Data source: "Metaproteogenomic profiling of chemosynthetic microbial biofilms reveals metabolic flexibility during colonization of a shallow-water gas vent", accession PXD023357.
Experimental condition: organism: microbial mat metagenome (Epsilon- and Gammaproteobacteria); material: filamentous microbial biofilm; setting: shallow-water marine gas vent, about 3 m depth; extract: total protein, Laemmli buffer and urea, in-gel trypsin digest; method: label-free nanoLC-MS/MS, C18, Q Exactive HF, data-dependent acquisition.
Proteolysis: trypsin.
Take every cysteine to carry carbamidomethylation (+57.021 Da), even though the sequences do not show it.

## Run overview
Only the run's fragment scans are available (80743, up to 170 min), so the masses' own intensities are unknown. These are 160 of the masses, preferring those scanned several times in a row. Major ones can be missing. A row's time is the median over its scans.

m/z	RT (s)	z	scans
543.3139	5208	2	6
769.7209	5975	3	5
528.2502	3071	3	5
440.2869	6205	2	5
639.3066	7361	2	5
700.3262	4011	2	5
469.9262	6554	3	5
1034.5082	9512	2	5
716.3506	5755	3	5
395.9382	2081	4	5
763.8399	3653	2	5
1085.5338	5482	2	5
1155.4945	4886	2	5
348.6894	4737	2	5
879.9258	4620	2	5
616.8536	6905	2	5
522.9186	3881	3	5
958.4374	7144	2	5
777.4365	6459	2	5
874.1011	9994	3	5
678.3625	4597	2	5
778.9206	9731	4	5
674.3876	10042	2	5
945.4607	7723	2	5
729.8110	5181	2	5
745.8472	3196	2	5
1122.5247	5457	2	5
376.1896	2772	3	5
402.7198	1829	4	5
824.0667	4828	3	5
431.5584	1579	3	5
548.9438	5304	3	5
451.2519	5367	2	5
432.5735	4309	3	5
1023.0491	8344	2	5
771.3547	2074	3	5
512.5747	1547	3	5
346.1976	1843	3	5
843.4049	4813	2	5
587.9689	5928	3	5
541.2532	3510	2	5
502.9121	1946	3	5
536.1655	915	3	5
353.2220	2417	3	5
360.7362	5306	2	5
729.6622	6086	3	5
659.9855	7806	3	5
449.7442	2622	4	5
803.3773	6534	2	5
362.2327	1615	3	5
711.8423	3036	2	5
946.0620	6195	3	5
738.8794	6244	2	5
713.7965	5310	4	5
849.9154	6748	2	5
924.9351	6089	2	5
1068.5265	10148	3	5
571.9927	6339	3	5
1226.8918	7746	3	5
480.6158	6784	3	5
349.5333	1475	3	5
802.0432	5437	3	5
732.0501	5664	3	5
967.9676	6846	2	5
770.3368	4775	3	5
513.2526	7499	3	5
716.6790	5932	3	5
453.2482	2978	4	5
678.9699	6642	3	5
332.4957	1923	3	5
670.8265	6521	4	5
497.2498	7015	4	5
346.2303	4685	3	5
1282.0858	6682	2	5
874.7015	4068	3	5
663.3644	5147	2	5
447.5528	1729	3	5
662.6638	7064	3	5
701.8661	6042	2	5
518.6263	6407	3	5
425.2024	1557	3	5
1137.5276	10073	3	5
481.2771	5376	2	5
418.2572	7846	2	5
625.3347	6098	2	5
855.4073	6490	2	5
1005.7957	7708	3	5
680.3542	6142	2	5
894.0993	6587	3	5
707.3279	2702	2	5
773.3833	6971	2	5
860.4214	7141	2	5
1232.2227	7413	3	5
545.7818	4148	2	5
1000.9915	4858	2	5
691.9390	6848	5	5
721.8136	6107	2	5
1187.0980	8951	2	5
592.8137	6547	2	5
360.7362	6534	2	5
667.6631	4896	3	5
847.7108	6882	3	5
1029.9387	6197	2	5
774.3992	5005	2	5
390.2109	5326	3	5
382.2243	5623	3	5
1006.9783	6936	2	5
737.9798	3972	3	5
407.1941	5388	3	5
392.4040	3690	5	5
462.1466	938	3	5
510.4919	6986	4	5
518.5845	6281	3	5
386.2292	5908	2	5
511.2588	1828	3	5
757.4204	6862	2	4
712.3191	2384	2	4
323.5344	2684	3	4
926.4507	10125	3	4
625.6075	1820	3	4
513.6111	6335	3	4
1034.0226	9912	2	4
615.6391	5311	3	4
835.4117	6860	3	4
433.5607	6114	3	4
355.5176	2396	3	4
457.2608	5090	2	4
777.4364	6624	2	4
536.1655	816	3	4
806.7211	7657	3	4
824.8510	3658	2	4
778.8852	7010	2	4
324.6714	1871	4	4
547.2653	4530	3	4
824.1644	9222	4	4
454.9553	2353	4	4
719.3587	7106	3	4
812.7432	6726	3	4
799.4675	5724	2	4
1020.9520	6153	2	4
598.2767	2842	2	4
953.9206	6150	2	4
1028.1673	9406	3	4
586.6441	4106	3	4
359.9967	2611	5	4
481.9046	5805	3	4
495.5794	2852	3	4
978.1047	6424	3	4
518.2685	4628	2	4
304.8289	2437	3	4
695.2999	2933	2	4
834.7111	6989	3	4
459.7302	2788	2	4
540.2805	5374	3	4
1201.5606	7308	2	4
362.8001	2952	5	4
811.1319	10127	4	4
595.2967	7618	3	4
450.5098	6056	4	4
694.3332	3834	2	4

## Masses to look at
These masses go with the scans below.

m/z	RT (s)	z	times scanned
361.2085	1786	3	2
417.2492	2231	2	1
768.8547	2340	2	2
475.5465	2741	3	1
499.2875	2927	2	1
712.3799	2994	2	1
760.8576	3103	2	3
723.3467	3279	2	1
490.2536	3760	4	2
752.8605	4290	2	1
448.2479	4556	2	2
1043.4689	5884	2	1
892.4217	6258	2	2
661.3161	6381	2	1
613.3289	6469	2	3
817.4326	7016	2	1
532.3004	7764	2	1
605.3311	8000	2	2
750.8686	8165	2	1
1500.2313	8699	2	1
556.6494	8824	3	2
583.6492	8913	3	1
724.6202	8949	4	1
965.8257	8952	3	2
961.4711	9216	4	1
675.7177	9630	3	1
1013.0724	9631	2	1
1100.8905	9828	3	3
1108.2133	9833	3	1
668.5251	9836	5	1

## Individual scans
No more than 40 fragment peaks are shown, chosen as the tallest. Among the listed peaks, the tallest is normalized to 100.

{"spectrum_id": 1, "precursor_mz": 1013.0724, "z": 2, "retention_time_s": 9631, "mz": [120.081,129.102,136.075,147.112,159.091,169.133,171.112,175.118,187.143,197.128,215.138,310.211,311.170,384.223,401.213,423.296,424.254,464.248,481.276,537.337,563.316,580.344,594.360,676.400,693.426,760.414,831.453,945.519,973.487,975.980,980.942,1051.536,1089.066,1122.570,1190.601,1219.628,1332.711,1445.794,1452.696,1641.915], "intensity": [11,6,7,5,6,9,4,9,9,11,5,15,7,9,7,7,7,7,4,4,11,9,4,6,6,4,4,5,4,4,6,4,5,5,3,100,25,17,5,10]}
Annotation:
  1219.628 y11
  1332.711 y12
  1445.794 y13
  310.211 int(PVL)
  120.081 imm(F)
  563.316 b6-NH3
  197.128 int(PV)
  1641.915 y15
  175.118 y1
  384.223 b4
  169.133 int(PV-CO)
  580.344 b6
  311.170 int(VNP)
  464.248 b5-NH3
  423.296 int(PVLL)
  424.254 int(NPVL)
  676.400 b7-NH3
  693.426 b7
  1122.570 y10
  481.276 b5
  171.112 b2
  1051.536 y9
Candidate peptides:
1. LGVNPVLLPAGEIFTSLER (0.85)
2. other (0.15)

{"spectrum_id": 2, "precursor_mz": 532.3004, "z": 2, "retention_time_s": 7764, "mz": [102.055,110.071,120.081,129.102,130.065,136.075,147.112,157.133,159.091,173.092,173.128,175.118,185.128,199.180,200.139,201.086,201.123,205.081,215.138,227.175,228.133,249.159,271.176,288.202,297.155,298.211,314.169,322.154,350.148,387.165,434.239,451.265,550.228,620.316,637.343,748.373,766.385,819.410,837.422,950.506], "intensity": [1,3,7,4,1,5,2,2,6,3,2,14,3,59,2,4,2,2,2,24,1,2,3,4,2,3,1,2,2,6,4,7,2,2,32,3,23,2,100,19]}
Annotation:
  837.422 y6
  199.180 a2
  637.343 y4
  227.175 b2
  766.385 y5
  950.506 y7
  175.118 y1
  451.265 y3
  159.091 imm(W)
  387.165 int(AEW)
  136.075 imm(Y)
  434.239 y3-NH3
  288.202 y2
  201.086 int(AE)
  298.211 b3
  748.373 y5-H2O
  271.176 y2-NH3
  185.128 int(LA)
  173.092 int(AE-CO)
  157.133 int(LA-CO)
  550.228 int(AEWY)
  620.316 y4-NH3
  350.148 int(WY)
  819.410 y6-H2O
  322.154 int(WY-CO)
  102.055 imm(E)
  314.169 int(LAE)
Candidate peptides:
1. LLAEWYLR (0.99)

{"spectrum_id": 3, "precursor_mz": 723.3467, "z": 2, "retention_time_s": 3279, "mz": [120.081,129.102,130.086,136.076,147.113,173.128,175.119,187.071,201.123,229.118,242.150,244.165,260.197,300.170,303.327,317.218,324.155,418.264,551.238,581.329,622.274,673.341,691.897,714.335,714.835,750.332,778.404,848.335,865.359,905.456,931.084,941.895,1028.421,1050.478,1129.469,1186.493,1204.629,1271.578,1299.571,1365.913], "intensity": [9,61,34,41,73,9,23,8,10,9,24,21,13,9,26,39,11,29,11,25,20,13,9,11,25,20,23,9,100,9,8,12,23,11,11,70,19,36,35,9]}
Annotation:
  865.359 b7
  147.113 y1
  1186.493 b10
  129.102 y1-H2O
  136.076 imm(Y)
  317.218 y3
  1271.578 y11-H2O
  1299.571 b11
  130.086 y1-NH3
  418.264 y4
  581.329 y5
  714.835 parent-NH3^2
  1028.421 b8
  750.332 b6
  622.274 b5
  260.197 y2
  714.335 parent-H2O^2
  551.238 b4
  1129.469 b9
  848.335 b7-NH3
Candidate peptides:
1. RACYAQDYTGLK (0.99)

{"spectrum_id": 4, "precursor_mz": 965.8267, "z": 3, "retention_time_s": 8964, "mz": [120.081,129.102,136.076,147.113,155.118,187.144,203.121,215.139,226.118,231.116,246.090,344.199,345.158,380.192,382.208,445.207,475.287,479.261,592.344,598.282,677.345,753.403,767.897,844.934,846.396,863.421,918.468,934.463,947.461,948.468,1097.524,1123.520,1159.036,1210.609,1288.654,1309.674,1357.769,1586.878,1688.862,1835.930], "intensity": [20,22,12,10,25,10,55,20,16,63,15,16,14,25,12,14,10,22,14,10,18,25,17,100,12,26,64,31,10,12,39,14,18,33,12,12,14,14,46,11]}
Annotation: nothing assigned
Candidate peptides: no confident match

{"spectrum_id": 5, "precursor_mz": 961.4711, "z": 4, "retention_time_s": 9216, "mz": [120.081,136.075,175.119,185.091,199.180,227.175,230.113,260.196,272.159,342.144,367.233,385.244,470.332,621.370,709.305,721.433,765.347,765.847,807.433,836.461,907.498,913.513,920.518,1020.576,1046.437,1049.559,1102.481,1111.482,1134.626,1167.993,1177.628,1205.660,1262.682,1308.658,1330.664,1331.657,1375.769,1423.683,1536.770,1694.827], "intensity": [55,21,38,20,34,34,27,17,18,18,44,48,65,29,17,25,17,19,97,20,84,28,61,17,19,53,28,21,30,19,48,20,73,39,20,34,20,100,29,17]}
Annotation:
  907.498 y8
  1262.682 y12
  470.332 y4
  120.081 imm(F)
  1308.658 y24-NH3^2
  227.175 int(LI)
  199.180 int(LI-CO)
  1134.626 y10
  1102.481 b21-H2O^2
  230.113 b2
  721.433 y6
  136.075 imm(Y)
  1111.482 b21^2
  1375.769 y13
  836.461 y7
  1205.660 y11
  1046.437 b20-NH3^2
  1167.993 b22-H2O^2
  1020.576 y9
  260.196 y2
Candidate peptides:
1. QTFGSDGPPASYEDFSHADVIMLIGANIADNHPILK via the M+2 peak (0.90)

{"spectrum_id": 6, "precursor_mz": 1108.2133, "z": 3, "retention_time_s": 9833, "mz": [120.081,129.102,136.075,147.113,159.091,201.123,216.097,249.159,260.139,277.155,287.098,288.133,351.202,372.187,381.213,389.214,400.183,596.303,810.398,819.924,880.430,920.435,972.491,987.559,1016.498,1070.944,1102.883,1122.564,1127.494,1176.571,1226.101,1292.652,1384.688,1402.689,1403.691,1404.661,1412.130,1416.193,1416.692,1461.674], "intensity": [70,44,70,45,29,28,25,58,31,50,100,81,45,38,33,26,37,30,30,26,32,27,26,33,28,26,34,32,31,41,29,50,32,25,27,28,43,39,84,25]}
Annotation:
  1416.692 y26^2 M+1
  120.081 imm(F)
  136.075 imm(Y)
  249.159 a2
  277.155 b2
  351.202 y3
  147.113 y1
  129.102 y1-H2O
  1416.193 y26^2
  1122.564 y10
  880.430 y8
  1384.688 y12
  920.435 b17^2
  972.491 b8
Candidate peptides:
1. YLSQPFHVAEVFTGSPGVYVELADTLEGFK with a sodium ion in place of a proton (+21.982 Da) (unlocalised) (0.40)
2. other (0.60)

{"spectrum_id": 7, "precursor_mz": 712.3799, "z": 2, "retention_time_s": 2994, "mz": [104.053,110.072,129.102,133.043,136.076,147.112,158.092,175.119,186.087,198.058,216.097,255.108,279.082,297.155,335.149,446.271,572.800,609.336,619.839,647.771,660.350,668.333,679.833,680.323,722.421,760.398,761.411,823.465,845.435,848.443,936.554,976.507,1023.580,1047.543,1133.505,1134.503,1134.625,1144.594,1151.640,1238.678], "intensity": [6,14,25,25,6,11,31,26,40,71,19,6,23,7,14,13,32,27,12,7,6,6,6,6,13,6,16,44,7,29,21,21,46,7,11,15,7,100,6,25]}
Annotation:
  1023.580 y9
  823.465 y7
  186.087 b2
  158.092 a2
  609.336 y5
  129.102 y1-H2O
  1238.678 y11
  936.554 y8
  446.271 y4
  722.421 y6
  619.839 y11^2
  147.112 y1
  136.076 imm(Y)
  255.108 b3-H2O
  1151.640 y10
Candidate peptides:
1. NASQSITIYGNKK (0.99)

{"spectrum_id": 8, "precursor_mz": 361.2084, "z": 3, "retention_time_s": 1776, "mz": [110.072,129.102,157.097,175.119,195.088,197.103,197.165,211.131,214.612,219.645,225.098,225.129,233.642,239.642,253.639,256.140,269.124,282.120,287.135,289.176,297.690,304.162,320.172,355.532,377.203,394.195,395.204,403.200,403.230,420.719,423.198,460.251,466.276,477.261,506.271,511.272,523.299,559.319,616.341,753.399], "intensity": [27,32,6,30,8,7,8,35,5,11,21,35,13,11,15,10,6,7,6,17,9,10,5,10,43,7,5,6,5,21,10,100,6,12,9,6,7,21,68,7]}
Annotation:
  460.251 y4
  616.341 y6
  377.203 y7^2
  225.129 b4-NH3^2
  129.102 int(GV-CO)
  175.119 y1
  110.072 imm(H)
  225.098 int(SH)
  420.719 y8^2
  559.319 y5
  253.639 b5-NH3^2
  233.642 b4^2
  477.261 y9^2
  304.162 y2
  355.532 parent-NH3^3
  506.271 b5-NH3
  195.088 int(HG)
  282.120 int(SHG)
  523.299 b5
  197.103 int(SH-CO)
  753.399 y7
  287.135 y2-NH3
  466.276 b4
  157.097 int(GV)
  403.230 y3
  395.204 int(ISHG)
Candidate peptides:
1. KISHGVGVER (0.99)

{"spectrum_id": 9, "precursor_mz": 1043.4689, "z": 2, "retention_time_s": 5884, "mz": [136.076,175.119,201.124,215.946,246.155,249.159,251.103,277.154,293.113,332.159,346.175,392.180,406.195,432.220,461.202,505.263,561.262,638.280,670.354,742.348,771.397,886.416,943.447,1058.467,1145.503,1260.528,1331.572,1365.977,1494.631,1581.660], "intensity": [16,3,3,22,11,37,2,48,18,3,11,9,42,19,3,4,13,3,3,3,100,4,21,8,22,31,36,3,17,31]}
Annotation:
  771.397 y7
  277.154 b2
  406.195 b3
  249.159 a2
  1331.572 y13
  1581.660 y15
  1260.528 y12
  1145.503 y11
  943.447 y9
  432.220 y4
  293.113 int(YE)
  1494.631 y14
  136.076 imm(Y)
  561.262 y5
  246.155 y2
  392.180 int(YEV)
  1058.467 y10
  886.416 y8
  505.263 b4
  175.119 y1
  251.103 int(SY)
Candidate peptides:
1. LYEVSYADSDGDPIEGEAR (0.99)

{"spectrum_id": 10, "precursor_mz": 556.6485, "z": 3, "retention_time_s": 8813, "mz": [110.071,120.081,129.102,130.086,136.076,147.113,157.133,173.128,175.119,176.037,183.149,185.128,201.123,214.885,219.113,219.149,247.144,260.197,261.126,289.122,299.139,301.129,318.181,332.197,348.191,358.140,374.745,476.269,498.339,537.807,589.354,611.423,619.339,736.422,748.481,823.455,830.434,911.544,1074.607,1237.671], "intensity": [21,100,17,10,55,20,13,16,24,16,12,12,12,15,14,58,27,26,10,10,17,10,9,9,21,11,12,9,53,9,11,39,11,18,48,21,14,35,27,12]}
Annotation: nothing assigned
Candidate peptides: not identified

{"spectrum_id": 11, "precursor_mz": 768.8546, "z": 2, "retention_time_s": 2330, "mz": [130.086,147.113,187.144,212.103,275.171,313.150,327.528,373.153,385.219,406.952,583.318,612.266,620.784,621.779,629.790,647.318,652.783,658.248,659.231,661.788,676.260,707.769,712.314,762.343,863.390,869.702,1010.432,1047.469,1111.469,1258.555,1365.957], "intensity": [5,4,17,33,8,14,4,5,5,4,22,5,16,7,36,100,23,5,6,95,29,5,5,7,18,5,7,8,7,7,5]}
Annotation:
  647.318 y5
  661.788 y11^2
  629.790 y11-CH4SO^2
  212.103 int(PN)
  676.260 int(PNTM(+15.99)TD)
  652.783 y11-H2O^2
  583.318 y5-CH4SO
  863.390 y7
  187.144 a2
  313.150 int(TPN)
  1047.469 y9-CH4SO
  275.171 y2
  1010.432 y8
  1111.469 y9
  762.343 y6
  373.153 int(PM(+15.99)Q)
  130.086 y1-NH3
  385.219 y3-H2O
  712.314 y12^2
  147.113 y1
Candidate peptides:
1. LTPNTM(+15.99)TDPM(+15.99)QQK (0.70)
2. other (0.30)

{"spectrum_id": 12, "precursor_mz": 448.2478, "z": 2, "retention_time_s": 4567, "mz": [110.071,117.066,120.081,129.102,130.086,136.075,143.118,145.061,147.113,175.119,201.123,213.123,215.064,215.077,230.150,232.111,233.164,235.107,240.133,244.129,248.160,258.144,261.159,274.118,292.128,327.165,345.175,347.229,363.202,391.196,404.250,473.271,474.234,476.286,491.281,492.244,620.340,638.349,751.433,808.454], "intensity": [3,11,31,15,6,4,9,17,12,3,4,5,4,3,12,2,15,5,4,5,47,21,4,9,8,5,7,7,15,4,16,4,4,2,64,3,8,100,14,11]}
Annotation:
  638.349 y6
  491.281 y5
  248.160 y2
  120.081 imm(F)
  258.144 b3
  145.061 b2
  404.250 y4
  129.102 y1-H2O
  233.164 int(LF-CO)
  751.433 y7
  230.150 a3
  147.113 y1
  808.454 y8
  117.066 a2
  274.118 int(FSG-H2O)
  620.340 y6-H2O
  292.128 int(FSG)
  345.175 int(SGVT)
  347.229 y3
  130.086 y1-NH3
  244.129 int(SGV)
  235.107 int(FS)
  473.271 y5-H2O
  474.234 b5-H2O
  391.196 int(FSGV)
  261.159 int(LF)
  240.133 b3-H2O
  201.123 int(VT)
  492.244 b5
Candidate peptides:
1. SGLFSGVTK (0.99)

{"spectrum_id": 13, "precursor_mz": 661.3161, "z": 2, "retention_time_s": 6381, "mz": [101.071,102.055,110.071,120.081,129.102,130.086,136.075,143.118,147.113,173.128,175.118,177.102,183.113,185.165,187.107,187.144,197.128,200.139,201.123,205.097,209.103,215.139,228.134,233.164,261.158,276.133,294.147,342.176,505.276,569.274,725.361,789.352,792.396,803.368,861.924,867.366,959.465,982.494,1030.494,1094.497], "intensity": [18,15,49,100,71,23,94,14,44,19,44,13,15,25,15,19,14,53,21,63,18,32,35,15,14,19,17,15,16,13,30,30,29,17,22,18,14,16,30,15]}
Annotation:
  120.081 imm(F)
  136.075 imm(Y)
  129.102 y1-H2O
  205.097 b2
  147.113 y1
  228.134 int(GLG)
  725.361 y6-CH4SO
  789.352 y6
  130.086 y1-NH3
  276.133 b3
  101.071 imm(Q)
  294.147 y2
  982.494 y9-CH4SO
  505.276 y4-CH4SO
  959.465 y8
  569.274 y4
  177.102 a2
Candidate peptides:
1. FGASGLGYFQM(+15.99)K (0.99)

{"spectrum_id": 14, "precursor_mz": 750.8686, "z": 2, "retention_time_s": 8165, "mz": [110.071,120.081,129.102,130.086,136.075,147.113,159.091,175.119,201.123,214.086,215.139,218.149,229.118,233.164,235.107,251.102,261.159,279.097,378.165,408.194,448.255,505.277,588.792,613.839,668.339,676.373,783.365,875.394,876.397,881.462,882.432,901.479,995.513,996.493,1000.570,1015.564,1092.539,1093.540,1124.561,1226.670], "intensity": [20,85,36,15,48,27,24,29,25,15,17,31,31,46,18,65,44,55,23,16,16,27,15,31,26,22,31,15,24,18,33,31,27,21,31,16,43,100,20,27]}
Annotation:
  120.081 imm(F)
  251.102 a2
  279.097 b2
  136.075 imm(Y)
  129.102 y1-H2O
  505.277 y5
  147.113 y1
  378.165 b3
  448.255 y4
  130.086 y1-NH3
Candidate peptides:
1. DYVELVEFGPFGK via the M+1 peak (0.60)
2. other (0.40)

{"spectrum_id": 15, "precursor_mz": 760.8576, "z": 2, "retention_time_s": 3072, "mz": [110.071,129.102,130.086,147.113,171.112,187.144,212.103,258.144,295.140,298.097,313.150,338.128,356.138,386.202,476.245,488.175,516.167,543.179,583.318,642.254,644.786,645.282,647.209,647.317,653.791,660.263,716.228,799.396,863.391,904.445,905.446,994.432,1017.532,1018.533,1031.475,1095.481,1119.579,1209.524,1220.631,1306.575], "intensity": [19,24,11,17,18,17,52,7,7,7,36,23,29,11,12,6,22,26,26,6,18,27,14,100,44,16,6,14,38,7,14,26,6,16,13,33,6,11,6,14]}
Annotation:
  647.317 y5
  212.103 int(PN)
  653.791 y11^2
  863.391 y7
  313.150 int(TPN)
  1095.481 y9
  645.282 y11-NH3^2
  583.318 y5-CH4SO
  994.432 y8
  129.102 y1-H2O
  644.786 y11-H2O^2
  147.113 y1
  187.144 a2
  660.263 int(PNTMTD)
  1306.575 y11
  799.396 y7-CH4SO
  1031.475 y9-CH4SO
  1209.524 y10
  130.086 y1-NH3
  386.202 y3-NH3
  295.140 int(TPN-H2O)
  258.144 y2-NH3
Candidate peptides:
1. LTPNTMTDPM(+15.99)QQK (0.99)

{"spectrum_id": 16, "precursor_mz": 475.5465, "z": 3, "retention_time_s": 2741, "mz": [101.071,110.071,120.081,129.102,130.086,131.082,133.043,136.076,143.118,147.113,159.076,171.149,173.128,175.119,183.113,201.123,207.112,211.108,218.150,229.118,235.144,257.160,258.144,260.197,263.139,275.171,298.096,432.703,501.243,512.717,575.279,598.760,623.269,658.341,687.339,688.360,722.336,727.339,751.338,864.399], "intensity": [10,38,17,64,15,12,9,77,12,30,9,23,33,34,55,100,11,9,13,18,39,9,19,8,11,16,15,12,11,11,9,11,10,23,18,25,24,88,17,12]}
Annotation:
  201.123 a2
  727.339 y5
  136.076 imm(Y)
  110.071 imm(H)
  175.119 y1
  229.118 b2
  298.096 int(CH)
  432.703 y6^2
  864.399 y6
  598.760 y9^2
  501.243 y3
  512.717 y7^2
  133.043 imm(C(cam))
  211.108 b2-H2O
Candidate peptides:
1. EVATCHPEYYR (0.99)

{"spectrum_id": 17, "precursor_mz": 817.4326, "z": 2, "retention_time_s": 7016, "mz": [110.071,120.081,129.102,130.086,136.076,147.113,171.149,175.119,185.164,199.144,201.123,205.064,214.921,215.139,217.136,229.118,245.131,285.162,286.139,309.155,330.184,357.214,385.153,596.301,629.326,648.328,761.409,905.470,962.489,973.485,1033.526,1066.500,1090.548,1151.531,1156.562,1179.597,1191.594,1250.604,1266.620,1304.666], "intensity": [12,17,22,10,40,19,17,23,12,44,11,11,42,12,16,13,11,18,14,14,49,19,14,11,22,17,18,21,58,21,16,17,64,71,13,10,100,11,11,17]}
Annotation:
  1191.594 y13
  1090.548 y12
  962.489 y10
  330.184 b3
  199.144 b2
  175.119 y1
  905.470 y9
  761.409 y7
  171.149 a2
  648.328 y6
  1033.526 y11
  217.136 int(MI-CO)
  215.139 int(IT)
  245.131 int(MI)
  201.123 int(SI)
  596.301 y13^2
Candidate peptides:
1. VVMITGAGGSIGSELSR (0.99)

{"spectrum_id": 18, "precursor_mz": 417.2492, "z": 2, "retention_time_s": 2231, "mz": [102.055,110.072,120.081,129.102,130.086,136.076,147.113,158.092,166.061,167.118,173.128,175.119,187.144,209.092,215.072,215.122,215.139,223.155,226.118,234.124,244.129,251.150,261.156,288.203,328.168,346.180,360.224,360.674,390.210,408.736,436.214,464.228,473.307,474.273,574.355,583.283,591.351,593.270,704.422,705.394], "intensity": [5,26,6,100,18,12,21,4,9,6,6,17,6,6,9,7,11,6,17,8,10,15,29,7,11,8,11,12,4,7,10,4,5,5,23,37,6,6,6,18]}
Annotation:
  129.102 y1-H2O
  261.156 y2
  574.355 y5
  147.113 y1
  705.394 y6
  130.086 y1-NH3
  328.168 int(MTL-H2O)
  360.224 y3
  244.129 y2-NH3
  346.180 int(MTL)
  408.736 parent-NH3^2
  474.273 b4
  473.307 y4
Candidate peptides:
1. KMTLVNK (0.99)

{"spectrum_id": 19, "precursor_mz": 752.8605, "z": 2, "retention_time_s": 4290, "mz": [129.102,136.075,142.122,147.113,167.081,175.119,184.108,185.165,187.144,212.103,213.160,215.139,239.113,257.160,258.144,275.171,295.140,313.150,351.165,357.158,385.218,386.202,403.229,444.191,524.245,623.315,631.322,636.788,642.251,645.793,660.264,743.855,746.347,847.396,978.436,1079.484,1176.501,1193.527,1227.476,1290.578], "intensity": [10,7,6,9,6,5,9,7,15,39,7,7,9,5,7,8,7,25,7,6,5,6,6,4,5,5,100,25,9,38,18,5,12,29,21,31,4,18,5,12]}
Against scan 15, the neutral mass is about 15.99 Da lighter. Shared peaks include scan 15's y1. Moved by the same mass: that scan's y5 to 631.322, y7 to 847.396, y8 to 978.436, y9 to 1079.484, y10 to 1193.527.
Annotation:
  631.322 y5
  212.103 int(PN)
  645.793 y11^2
  1079.484 y9
  847.396 y7
  636.788 y11-H2O^2
  313.150 int(TPN)
  978.436 y8
  1193.527 y10
  660.264 int(PNTMTD)
  187.144 a2
  746.347 y6
  1290.578 y11
  129.102 y1-H2O
  147.113 y1
  184.108 int(PN-CO)
  275.171 y2
  295.140 int(TPN-H2O)
  215.139 b2
  258.144 y2-NH3
  386.202 y3-NH3
  357.158 int(PMQ)
  403.229 y3
  257.160 y2-H2O
  385.218 y3-H2O
  743.855 parent-H2O^2
  1176.501 y10-NH3
  444.191 int(PNTM)
Candidate peptides:
1. LTPNTMTDPMQQK (0.99)

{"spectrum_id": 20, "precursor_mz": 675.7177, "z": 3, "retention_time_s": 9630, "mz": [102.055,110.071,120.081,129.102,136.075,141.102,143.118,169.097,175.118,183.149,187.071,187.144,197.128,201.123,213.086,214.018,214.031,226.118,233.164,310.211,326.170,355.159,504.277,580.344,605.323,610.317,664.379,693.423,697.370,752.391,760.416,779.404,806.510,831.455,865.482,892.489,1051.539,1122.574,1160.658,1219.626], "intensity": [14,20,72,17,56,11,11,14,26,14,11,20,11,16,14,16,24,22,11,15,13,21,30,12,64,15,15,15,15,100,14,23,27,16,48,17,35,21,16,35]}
Same neutral mass as scan 1, at another charge and at about the same time. Shared peaks include scan 1's b6, b7, y1, y9, y10 and y11.
Annotation:
  752.391 y6
  120.081 imm(F)
  605.323 y5
  865.482 y7
  1219.626 y11
  1051.539 y9
  504.277 y4
  806.510 b8
  175.118 y1
  226.118 int(PAG)
  1122.574 y10
  355.159 int(PAGE)
  201.123 int(SL)
  1160.658 b12
  693.423 b7
  610.317 y11^2
  310.211 int(PVL)
  169.097 int(PA)
  102.055 imm(E)
  580.344 b6
  197.128 int(PV)
  141.102 int(PA-CO)
  187.071 int(GE)
  143.118 a2
Candidate peptides:
1. LGVNPVLLPAGEIFTSLER (0.90)

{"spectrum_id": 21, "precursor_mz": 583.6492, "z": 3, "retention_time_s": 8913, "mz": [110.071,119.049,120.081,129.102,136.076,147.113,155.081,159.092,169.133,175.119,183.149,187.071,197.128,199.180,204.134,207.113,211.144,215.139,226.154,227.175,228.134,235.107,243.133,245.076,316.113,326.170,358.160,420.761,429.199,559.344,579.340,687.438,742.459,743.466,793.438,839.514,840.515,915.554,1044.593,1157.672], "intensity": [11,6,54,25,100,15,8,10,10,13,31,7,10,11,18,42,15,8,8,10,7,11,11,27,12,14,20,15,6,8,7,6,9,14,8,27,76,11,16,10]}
Annotation:
  136.076 imm(Y)
  207.113 a2
  129.102 y1-H2O
  358.160 int(DEL)
  204.134 y2
  1044.593 y9
  147.113 y1
  316.113 int(ADE)
  235.107 b2
  915.554 y8
  1157.672 y10
  559.344 y5
  793.438 y14^2
  579.340 y10^2
  687.438 y6
  429.199 int(ADEL)
Candidate peptides:
1. YADELLEDLKLLEGK (0.99)

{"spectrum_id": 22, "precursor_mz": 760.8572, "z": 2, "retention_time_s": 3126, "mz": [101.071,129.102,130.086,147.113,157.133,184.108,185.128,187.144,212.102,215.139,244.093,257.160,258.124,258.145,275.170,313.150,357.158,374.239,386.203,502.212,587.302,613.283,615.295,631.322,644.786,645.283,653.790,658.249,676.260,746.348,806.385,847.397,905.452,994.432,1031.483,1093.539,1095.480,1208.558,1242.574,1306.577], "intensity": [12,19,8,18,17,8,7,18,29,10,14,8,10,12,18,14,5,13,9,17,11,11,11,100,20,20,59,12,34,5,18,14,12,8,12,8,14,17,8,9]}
Same precursor as scan 15. A modification may sit on another residue here, which would move the fragments between the two sites. Shared peaks include that scan's y1, y8, y9, y11 and y11^2.
Annotation:
  631.322 y5
  653.790 y11^2
  676.260 int(PNTM(+15.99)TD)
  212.102 int(PN)
  645.283 y11-NH3^2
  644.786 y11-H2O^2
  129.102 y1-H2O
  275.170 y2
  147.113 y1
  187.144 a2
  847.397 y7
  1095.480 y9
  313.150 int(TPN)
  101.071 imm(Q)
  1031.483 y9-CH4SO
  258.145 y2-NH3
  215.139 b2
  386.203 y3-NH3
  1306.577 y11
  257.160 y2-H2O
  1242.574 y11-CH4SO
  184.108 int(PN-CO)
  994.432 y8
  130.086 y1-NH3
  746.348 y6
  357.158 int(PMQ)
Candidate peptides:
1. LTPNTM(+15.99)TDPMQQK (0.99)

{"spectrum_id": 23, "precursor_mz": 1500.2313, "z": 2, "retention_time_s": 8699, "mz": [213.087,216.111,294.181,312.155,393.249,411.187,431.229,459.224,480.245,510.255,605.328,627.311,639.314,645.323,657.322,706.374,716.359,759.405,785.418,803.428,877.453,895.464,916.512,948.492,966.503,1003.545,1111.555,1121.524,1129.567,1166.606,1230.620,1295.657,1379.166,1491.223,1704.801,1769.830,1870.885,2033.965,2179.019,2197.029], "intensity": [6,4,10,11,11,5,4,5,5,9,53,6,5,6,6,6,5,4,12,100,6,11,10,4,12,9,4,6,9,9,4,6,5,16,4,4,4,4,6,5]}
Annotation:
  803.428 y7
  605.328 y5
  1491.223 parent-H2O^2
  785.418 y7-H2O
  966.503 b9
  895.464 b8
  312.155 int(PDV)
  393.249 y3
  294.181 y2
  916.512 y8
  1129.567 b10
  510.255 int(PTPDV)
  1003.545 y9
  1166.606 y10
  1295.657 y11
  1121.524 y19^2
  657.322 int(PTPDVF)
  213.087 int(PD)
  645.323 b6
  2179.019 b19-H2O
  627.311 b6-H2O
  877.453 b8-H2O
  706.374 y6
  411.187 int(PTPD)
  2197.029 b19
  1379.166 y24^2
  480.245 b5-H2O
  459.224 int(PDVF)
  948.492 b9-H2O
  1870.885 y16
  1230.620 b11
  1704.801 b15
  2033.965 y17
  1111.555 b10-H2O
  1769.830 y15
Candidate peptides:
1. ELGPTFIHAYTSCNIEYSIPTPDVFK (0.99)

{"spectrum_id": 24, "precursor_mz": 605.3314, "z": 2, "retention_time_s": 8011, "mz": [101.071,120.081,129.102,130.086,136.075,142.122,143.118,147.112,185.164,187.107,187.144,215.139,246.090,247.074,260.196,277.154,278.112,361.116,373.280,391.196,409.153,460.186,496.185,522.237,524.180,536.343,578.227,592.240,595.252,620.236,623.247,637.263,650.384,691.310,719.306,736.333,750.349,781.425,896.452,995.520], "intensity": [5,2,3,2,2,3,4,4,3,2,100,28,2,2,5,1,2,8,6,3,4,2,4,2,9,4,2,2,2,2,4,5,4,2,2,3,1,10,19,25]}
Annotation:
  187.144 a2
  215.139 b2
  995.520 y8
  896.452 y7
  781.425 y6
  524.180 int(DMNY)
  361.116 int(DMN)
  373.280 y3
  260.196 y2
  147.112 y1
  536.343 y4
  409.153 int(MNY)
  650.384 y5
  391.196 int(NYL)
  129.102 y1-H2O
  246.090 int(MN)
  460.186 int(VDMN)
  278.112 int(NY)
  136.075 imm(Y)
  247.074 int(DM)
  522.237 int(MNYL)
  130.086 y1-NH3
  277.154 int(YL)
Candidate peptides:
1. TLVDMNYLLK (0.99)

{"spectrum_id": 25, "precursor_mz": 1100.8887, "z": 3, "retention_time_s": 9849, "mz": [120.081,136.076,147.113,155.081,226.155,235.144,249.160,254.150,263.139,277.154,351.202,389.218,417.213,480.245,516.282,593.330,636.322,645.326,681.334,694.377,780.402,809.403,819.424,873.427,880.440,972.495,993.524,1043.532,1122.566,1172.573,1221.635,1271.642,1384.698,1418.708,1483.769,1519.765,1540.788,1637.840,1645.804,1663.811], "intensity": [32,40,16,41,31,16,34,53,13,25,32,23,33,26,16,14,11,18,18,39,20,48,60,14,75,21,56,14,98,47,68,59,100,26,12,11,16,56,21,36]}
Annotation:
  1384.698 y12
  1122.566 y10
  880.440 y8
  1221.635 y11
  819.424 y15^2
  1271.642 b11
  993.524 y9
  1637.840 y15
  254.150 int(PGV)
  809.403 y7
  1172.573 b10
  155.081 int(PG)
  136.076 imm(Y)
  694.377 y6
  1663.811 b15
  249.160 a2
  417.213 int(PGVY)
  351.202 y3
  120.081 imm(F)
  1418.708 b12
  480.245 y4
  277.154 b2
  972.495 b8
  1645.804 b15-H2O
  681.334 int(PFHVAE)
  645.326 int(PGVYVE)
  1540.788 y14
  235.144 int(VY-CO)
  516.282 int(PGVYV)
  147.113 y1
  1043.532 b9
  593.330 y5
  873.427 b7
  263.139 int(VY)
  1483.769 y13
  1519.765 b13
  636.322 b11^2
Candidate peptides:
1. YLSQPFHVAEVFTGSPGVYVELADTLEGFK (0.99)

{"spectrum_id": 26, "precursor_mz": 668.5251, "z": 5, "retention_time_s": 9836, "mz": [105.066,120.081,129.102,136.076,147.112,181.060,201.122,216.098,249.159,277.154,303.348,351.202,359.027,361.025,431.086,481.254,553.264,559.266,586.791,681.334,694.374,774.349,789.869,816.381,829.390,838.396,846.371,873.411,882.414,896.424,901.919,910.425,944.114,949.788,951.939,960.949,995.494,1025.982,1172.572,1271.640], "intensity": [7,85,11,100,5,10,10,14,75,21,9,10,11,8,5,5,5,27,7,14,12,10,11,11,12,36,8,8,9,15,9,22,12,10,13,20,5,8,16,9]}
Annotation:
  136.076 imm(Y)
  120.081 imm(F)
  249.159 a2
  838.396 y15^2
  910.425 y17^2
  277.154 b2
  960.949 y18^2
  1172.572 b10
  681.334 int(PFHVAE)
  216.098 int(SQ)
  951.939 y18-H2O^2
  694.374 y6
  829.390 y15-H2O^2
  129.102 y1-H2O
  789.869 y14^2
  949.788 y26^3
  351.202 y3
  201.122 int(LS)
  1271.640 b11
  586.791 b10^2
  147.112 y1
  481.254 int(PFHV)
Candidate peptides:
1. YLSQPFHVAEVFTGSPGVYVELADTLEGFK with a calcium ion in place of two protons (+37.947 Da) (unlocalised) (0.40)
2. other (0.60)

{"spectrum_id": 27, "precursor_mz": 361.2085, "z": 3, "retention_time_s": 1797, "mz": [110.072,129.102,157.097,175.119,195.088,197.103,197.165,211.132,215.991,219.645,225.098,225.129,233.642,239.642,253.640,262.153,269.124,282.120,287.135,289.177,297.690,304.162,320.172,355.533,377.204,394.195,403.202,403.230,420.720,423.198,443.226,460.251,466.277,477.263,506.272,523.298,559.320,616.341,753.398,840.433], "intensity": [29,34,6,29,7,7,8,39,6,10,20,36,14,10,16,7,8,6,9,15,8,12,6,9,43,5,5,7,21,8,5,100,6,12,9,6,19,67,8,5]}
The same precursor as scan 8 and at about the same time. The peaks in common include that scan's y3, y4, y5, y6, y7, y7^2, y8^2 and y9^2.
Annotation:
  460.251 y4
  616.341 y6
  377.204 y7^2
  225.129 b4-NH3^2
  129.102 int(GV-CO)
  175.119 y1
  110.072 imm(H)
  420.720 y8^2
  225.098 int(SH)
  559.320 y5
  253.640 b5-NH3^2
  233.642 b4^2
  477.263 y9^2
  304.162 y2
  287.135 y2-NH3
  355.533 parent-NH3^3
  506.272 b5-NH3
  753.398 y7
  262.153 b5^2
  403.230 y3
  195.088 int(HG)
  197.103 int(SH-CO)
  523.298 b5
  466.277 b4
  282.120 int(SHG)
  157.097 int(GV)
  840.433 y8
  443.226 y4-NH3
Candidate peptides:
1. KISHGVGVER (0.99)

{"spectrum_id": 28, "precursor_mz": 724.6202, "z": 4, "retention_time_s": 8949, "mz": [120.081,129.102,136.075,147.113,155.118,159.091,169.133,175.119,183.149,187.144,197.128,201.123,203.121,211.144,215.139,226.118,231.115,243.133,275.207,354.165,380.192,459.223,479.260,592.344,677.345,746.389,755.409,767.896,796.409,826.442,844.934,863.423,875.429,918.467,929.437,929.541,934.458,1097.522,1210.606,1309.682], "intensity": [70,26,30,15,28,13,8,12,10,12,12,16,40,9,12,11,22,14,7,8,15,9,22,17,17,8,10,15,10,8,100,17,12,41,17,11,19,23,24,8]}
Annotation: nothing assigned
Candidate peptides: no reliable match

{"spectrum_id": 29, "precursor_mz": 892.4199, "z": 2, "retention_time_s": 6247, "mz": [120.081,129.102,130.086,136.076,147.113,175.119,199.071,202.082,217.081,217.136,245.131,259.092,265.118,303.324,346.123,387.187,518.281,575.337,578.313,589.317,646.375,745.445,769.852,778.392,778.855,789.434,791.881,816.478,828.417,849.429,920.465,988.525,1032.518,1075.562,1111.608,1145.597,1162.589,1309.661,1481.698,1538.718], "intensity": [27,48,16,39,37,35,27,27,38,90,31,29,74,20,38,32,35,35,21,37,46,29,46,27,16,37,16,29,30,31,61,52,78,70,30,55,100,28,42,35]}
Annotation:
  1032.518 y9
  265.118 a2
  1145.597 y10
  129.102 y1-H2O
  136.076 imm(Y)
  346.123 int(SEE)
  147.113 y1
  589.317 y5
  789.434 y7
  518.281 y4
  387.187 y3-H2O
  130.086 y1-NH3
Candidate peptides:
1. EYSEEIDQSLALEEK via the M+1 peak (0.90)

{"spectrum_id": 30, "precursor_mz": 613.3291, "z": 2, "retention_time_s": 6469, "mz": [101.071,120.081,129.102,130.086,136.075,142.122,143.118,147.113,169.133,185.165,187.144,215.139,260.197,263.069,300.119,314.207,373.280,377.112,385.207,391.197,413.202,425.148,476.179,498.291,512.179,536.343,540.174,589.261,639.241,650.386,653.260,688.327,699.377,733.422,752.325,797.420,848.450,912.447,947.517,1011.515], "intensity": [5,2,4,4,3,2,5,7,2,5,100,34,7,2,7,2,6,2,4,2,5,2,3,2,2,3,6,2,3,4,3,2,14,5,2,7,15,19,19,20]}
Compared with scan 24, the neutral mass is about 16.00 Da heavier. Shared peaks include scan 24's b2, y1, y2, y3, y4 and y5. Moved by the same mass: scan 24's y6 to 797.420, y7 to 912.447, y8 to 1011.515.
Annotation:
  187.144 a2
  215.139 b2
  1011.515 y8
  912.447 y7
  947.517 y8-CH4SO
  848.450 y7-CH4SO
  147.113 y1
  260.197 y2
  797.420 y6
  540.174 int(DM(+15.99)NY)
  373.280 y3
  733.422 y6-CH4SO
  130.086 y1-NH3
  129.102 y1-H2O
  650.386 y5
  476.179 int(VDM(+15.99)N)
  136.075 imm(Y)
  536.343 y4
  425.148 int(M(+15.99)NY)
  391.197 int(NYL)
  377.112 int(DM(+15.99)N)
  263.069 int(DM(+15.99))
  314.207 b3
Candidate peptides:
1. TLVDM(+15.99)NYLLK (0.99)

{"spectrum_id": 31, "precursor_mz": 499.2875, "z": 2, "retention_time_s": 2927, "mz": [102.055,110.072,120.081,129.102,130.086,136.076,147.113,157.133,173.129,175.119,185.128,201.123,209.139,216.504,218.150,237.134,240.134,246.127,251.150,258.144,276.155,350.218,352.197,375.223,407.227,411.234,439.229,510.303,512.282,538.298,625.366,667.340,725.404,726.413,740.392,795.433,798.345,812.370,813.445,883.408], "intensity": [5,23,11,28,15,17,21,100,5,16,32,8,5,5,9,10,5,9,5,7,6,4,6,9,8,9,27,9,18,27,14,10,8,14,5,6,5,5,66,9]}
Annotation:
  157.133 a2
  813.445 y7
  185.128 b2
  129.102 y1-H2O
  439.229 int(STLH)
  110.072 imm(H)
  147.113 y1
  512.282 y4
  130.086 y1-NH3
  726.413 y6
  625.366 y5
  237.134 int(HV)
  375.223 y3
  201.123 int(LS)
  407.227 y7^2
  258.144 y2-H2O
  276.155 y2
  352.197 int(TLH)
  795.433 y7-H2O
  209.139 int(HV-CO)
  102.055 imm(E)
  173.129 int(LS-CO)
  251.150 int(LH)
  350.218 int(LHV)
Candidate peptides:
1. ALSTLHVEK (0.99)

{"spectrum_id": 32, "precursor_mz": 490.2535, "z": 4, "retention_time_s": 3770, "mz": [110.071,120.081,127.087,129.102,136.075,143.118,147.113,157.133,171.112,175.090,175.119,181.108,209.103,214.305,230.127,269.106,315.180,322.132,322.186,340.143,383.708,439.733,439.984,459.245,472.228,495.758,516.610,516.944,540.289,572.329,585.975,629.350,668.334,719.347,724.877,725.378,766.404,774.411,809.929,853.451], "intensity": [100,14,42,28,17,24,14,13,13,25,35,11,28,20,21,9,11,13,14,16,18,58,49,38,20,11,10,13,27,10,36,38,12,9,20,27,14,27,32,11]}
Annotation:
  110.071 imm(H)
  459.245 y3
  629.350 y5
  175.119 y1
  230.127 y3^2
  322.186 y2
  120.081 imm(F)
  315.180 y5^2
  572.329 y4
Candidate peptides:
1. TTWRADALQ(+0.98)GLDGLHFR (0.60)
2. TTWRADALQGLDGLHFR via the M+1 peak (0.05)
3. other (0.35)
Either deamidation, or the instrument picked a heavier isotope.

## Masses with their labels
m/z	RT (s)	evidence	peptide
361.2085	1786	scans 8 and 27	KISHGVGVER
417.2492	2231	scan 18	KMTLVNK
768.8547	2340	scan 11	LTPNTM(+15.99)TDPM(+15.99)QQK (uncertain)
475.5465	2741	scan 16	EVATCHPEYYR
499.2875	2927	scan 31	ALSTLHVEK
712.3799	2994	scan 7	NASQSITIYGNKK
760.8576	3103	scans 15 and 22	LTPNTM(+15.99)TDPMQQK
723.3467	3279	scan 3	RACYAQDYTGLK
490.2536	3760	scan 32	TTWRADALQ(+0.98)GLDGLHFR (uncertain)
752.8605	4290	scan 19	LTPNTMTDPMQQK
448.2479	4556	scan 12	SGLFSGVTK
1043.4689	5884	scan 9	LYEVSYADSDGDPIEGEAR
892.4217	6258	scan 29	EYSEEIDQSLALEEK via the M+1 peak
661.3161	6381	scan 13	FGASGLGYFQM(+15.99)K
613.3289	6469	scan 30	TLVDM(+15.99)NYLLK
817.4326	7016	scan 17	VVMITGAGGSIGSELSR
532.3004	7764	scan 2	LLAEWYLR
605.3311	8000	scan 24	TLVDMNYLLK
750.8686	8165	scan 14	DYVELVEFGPFGK via the M+1 peak (uncertain)
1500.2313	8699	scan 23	ELGPTFIHAYTSCNIEYSIPTPDVFK
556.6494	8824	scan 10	unlabelled
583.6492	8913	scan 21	YADELLEDLKLLEGK
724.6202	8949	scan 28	unlabelled
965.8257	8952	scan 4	unlabelled
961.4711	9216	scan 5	QTFGSDGPPASYEDFSHADVIMLIGANIADNHPILK via the M+2 peak
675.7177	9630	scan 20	LGVNPVLLPAGEIFTSLER
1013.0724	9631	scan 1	LGVNPVLLPAGEIFTSLER
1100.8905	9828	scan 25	YLSQPFHVAEVFTGSPGVYVELADTLEGFK
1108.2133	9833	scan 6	YLSQPFHVAEVFTGSPGVYVELADTLEGFK with a sodium ion in place of a proton (+21.982 Da) (unlocalised) (only a guess)
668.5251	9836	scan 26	YLSQPFHVAEVFTGSPGVYVELADTLEGFK + a calcium ion in place of two protons (+37.947 Da) (site open) (only a guess)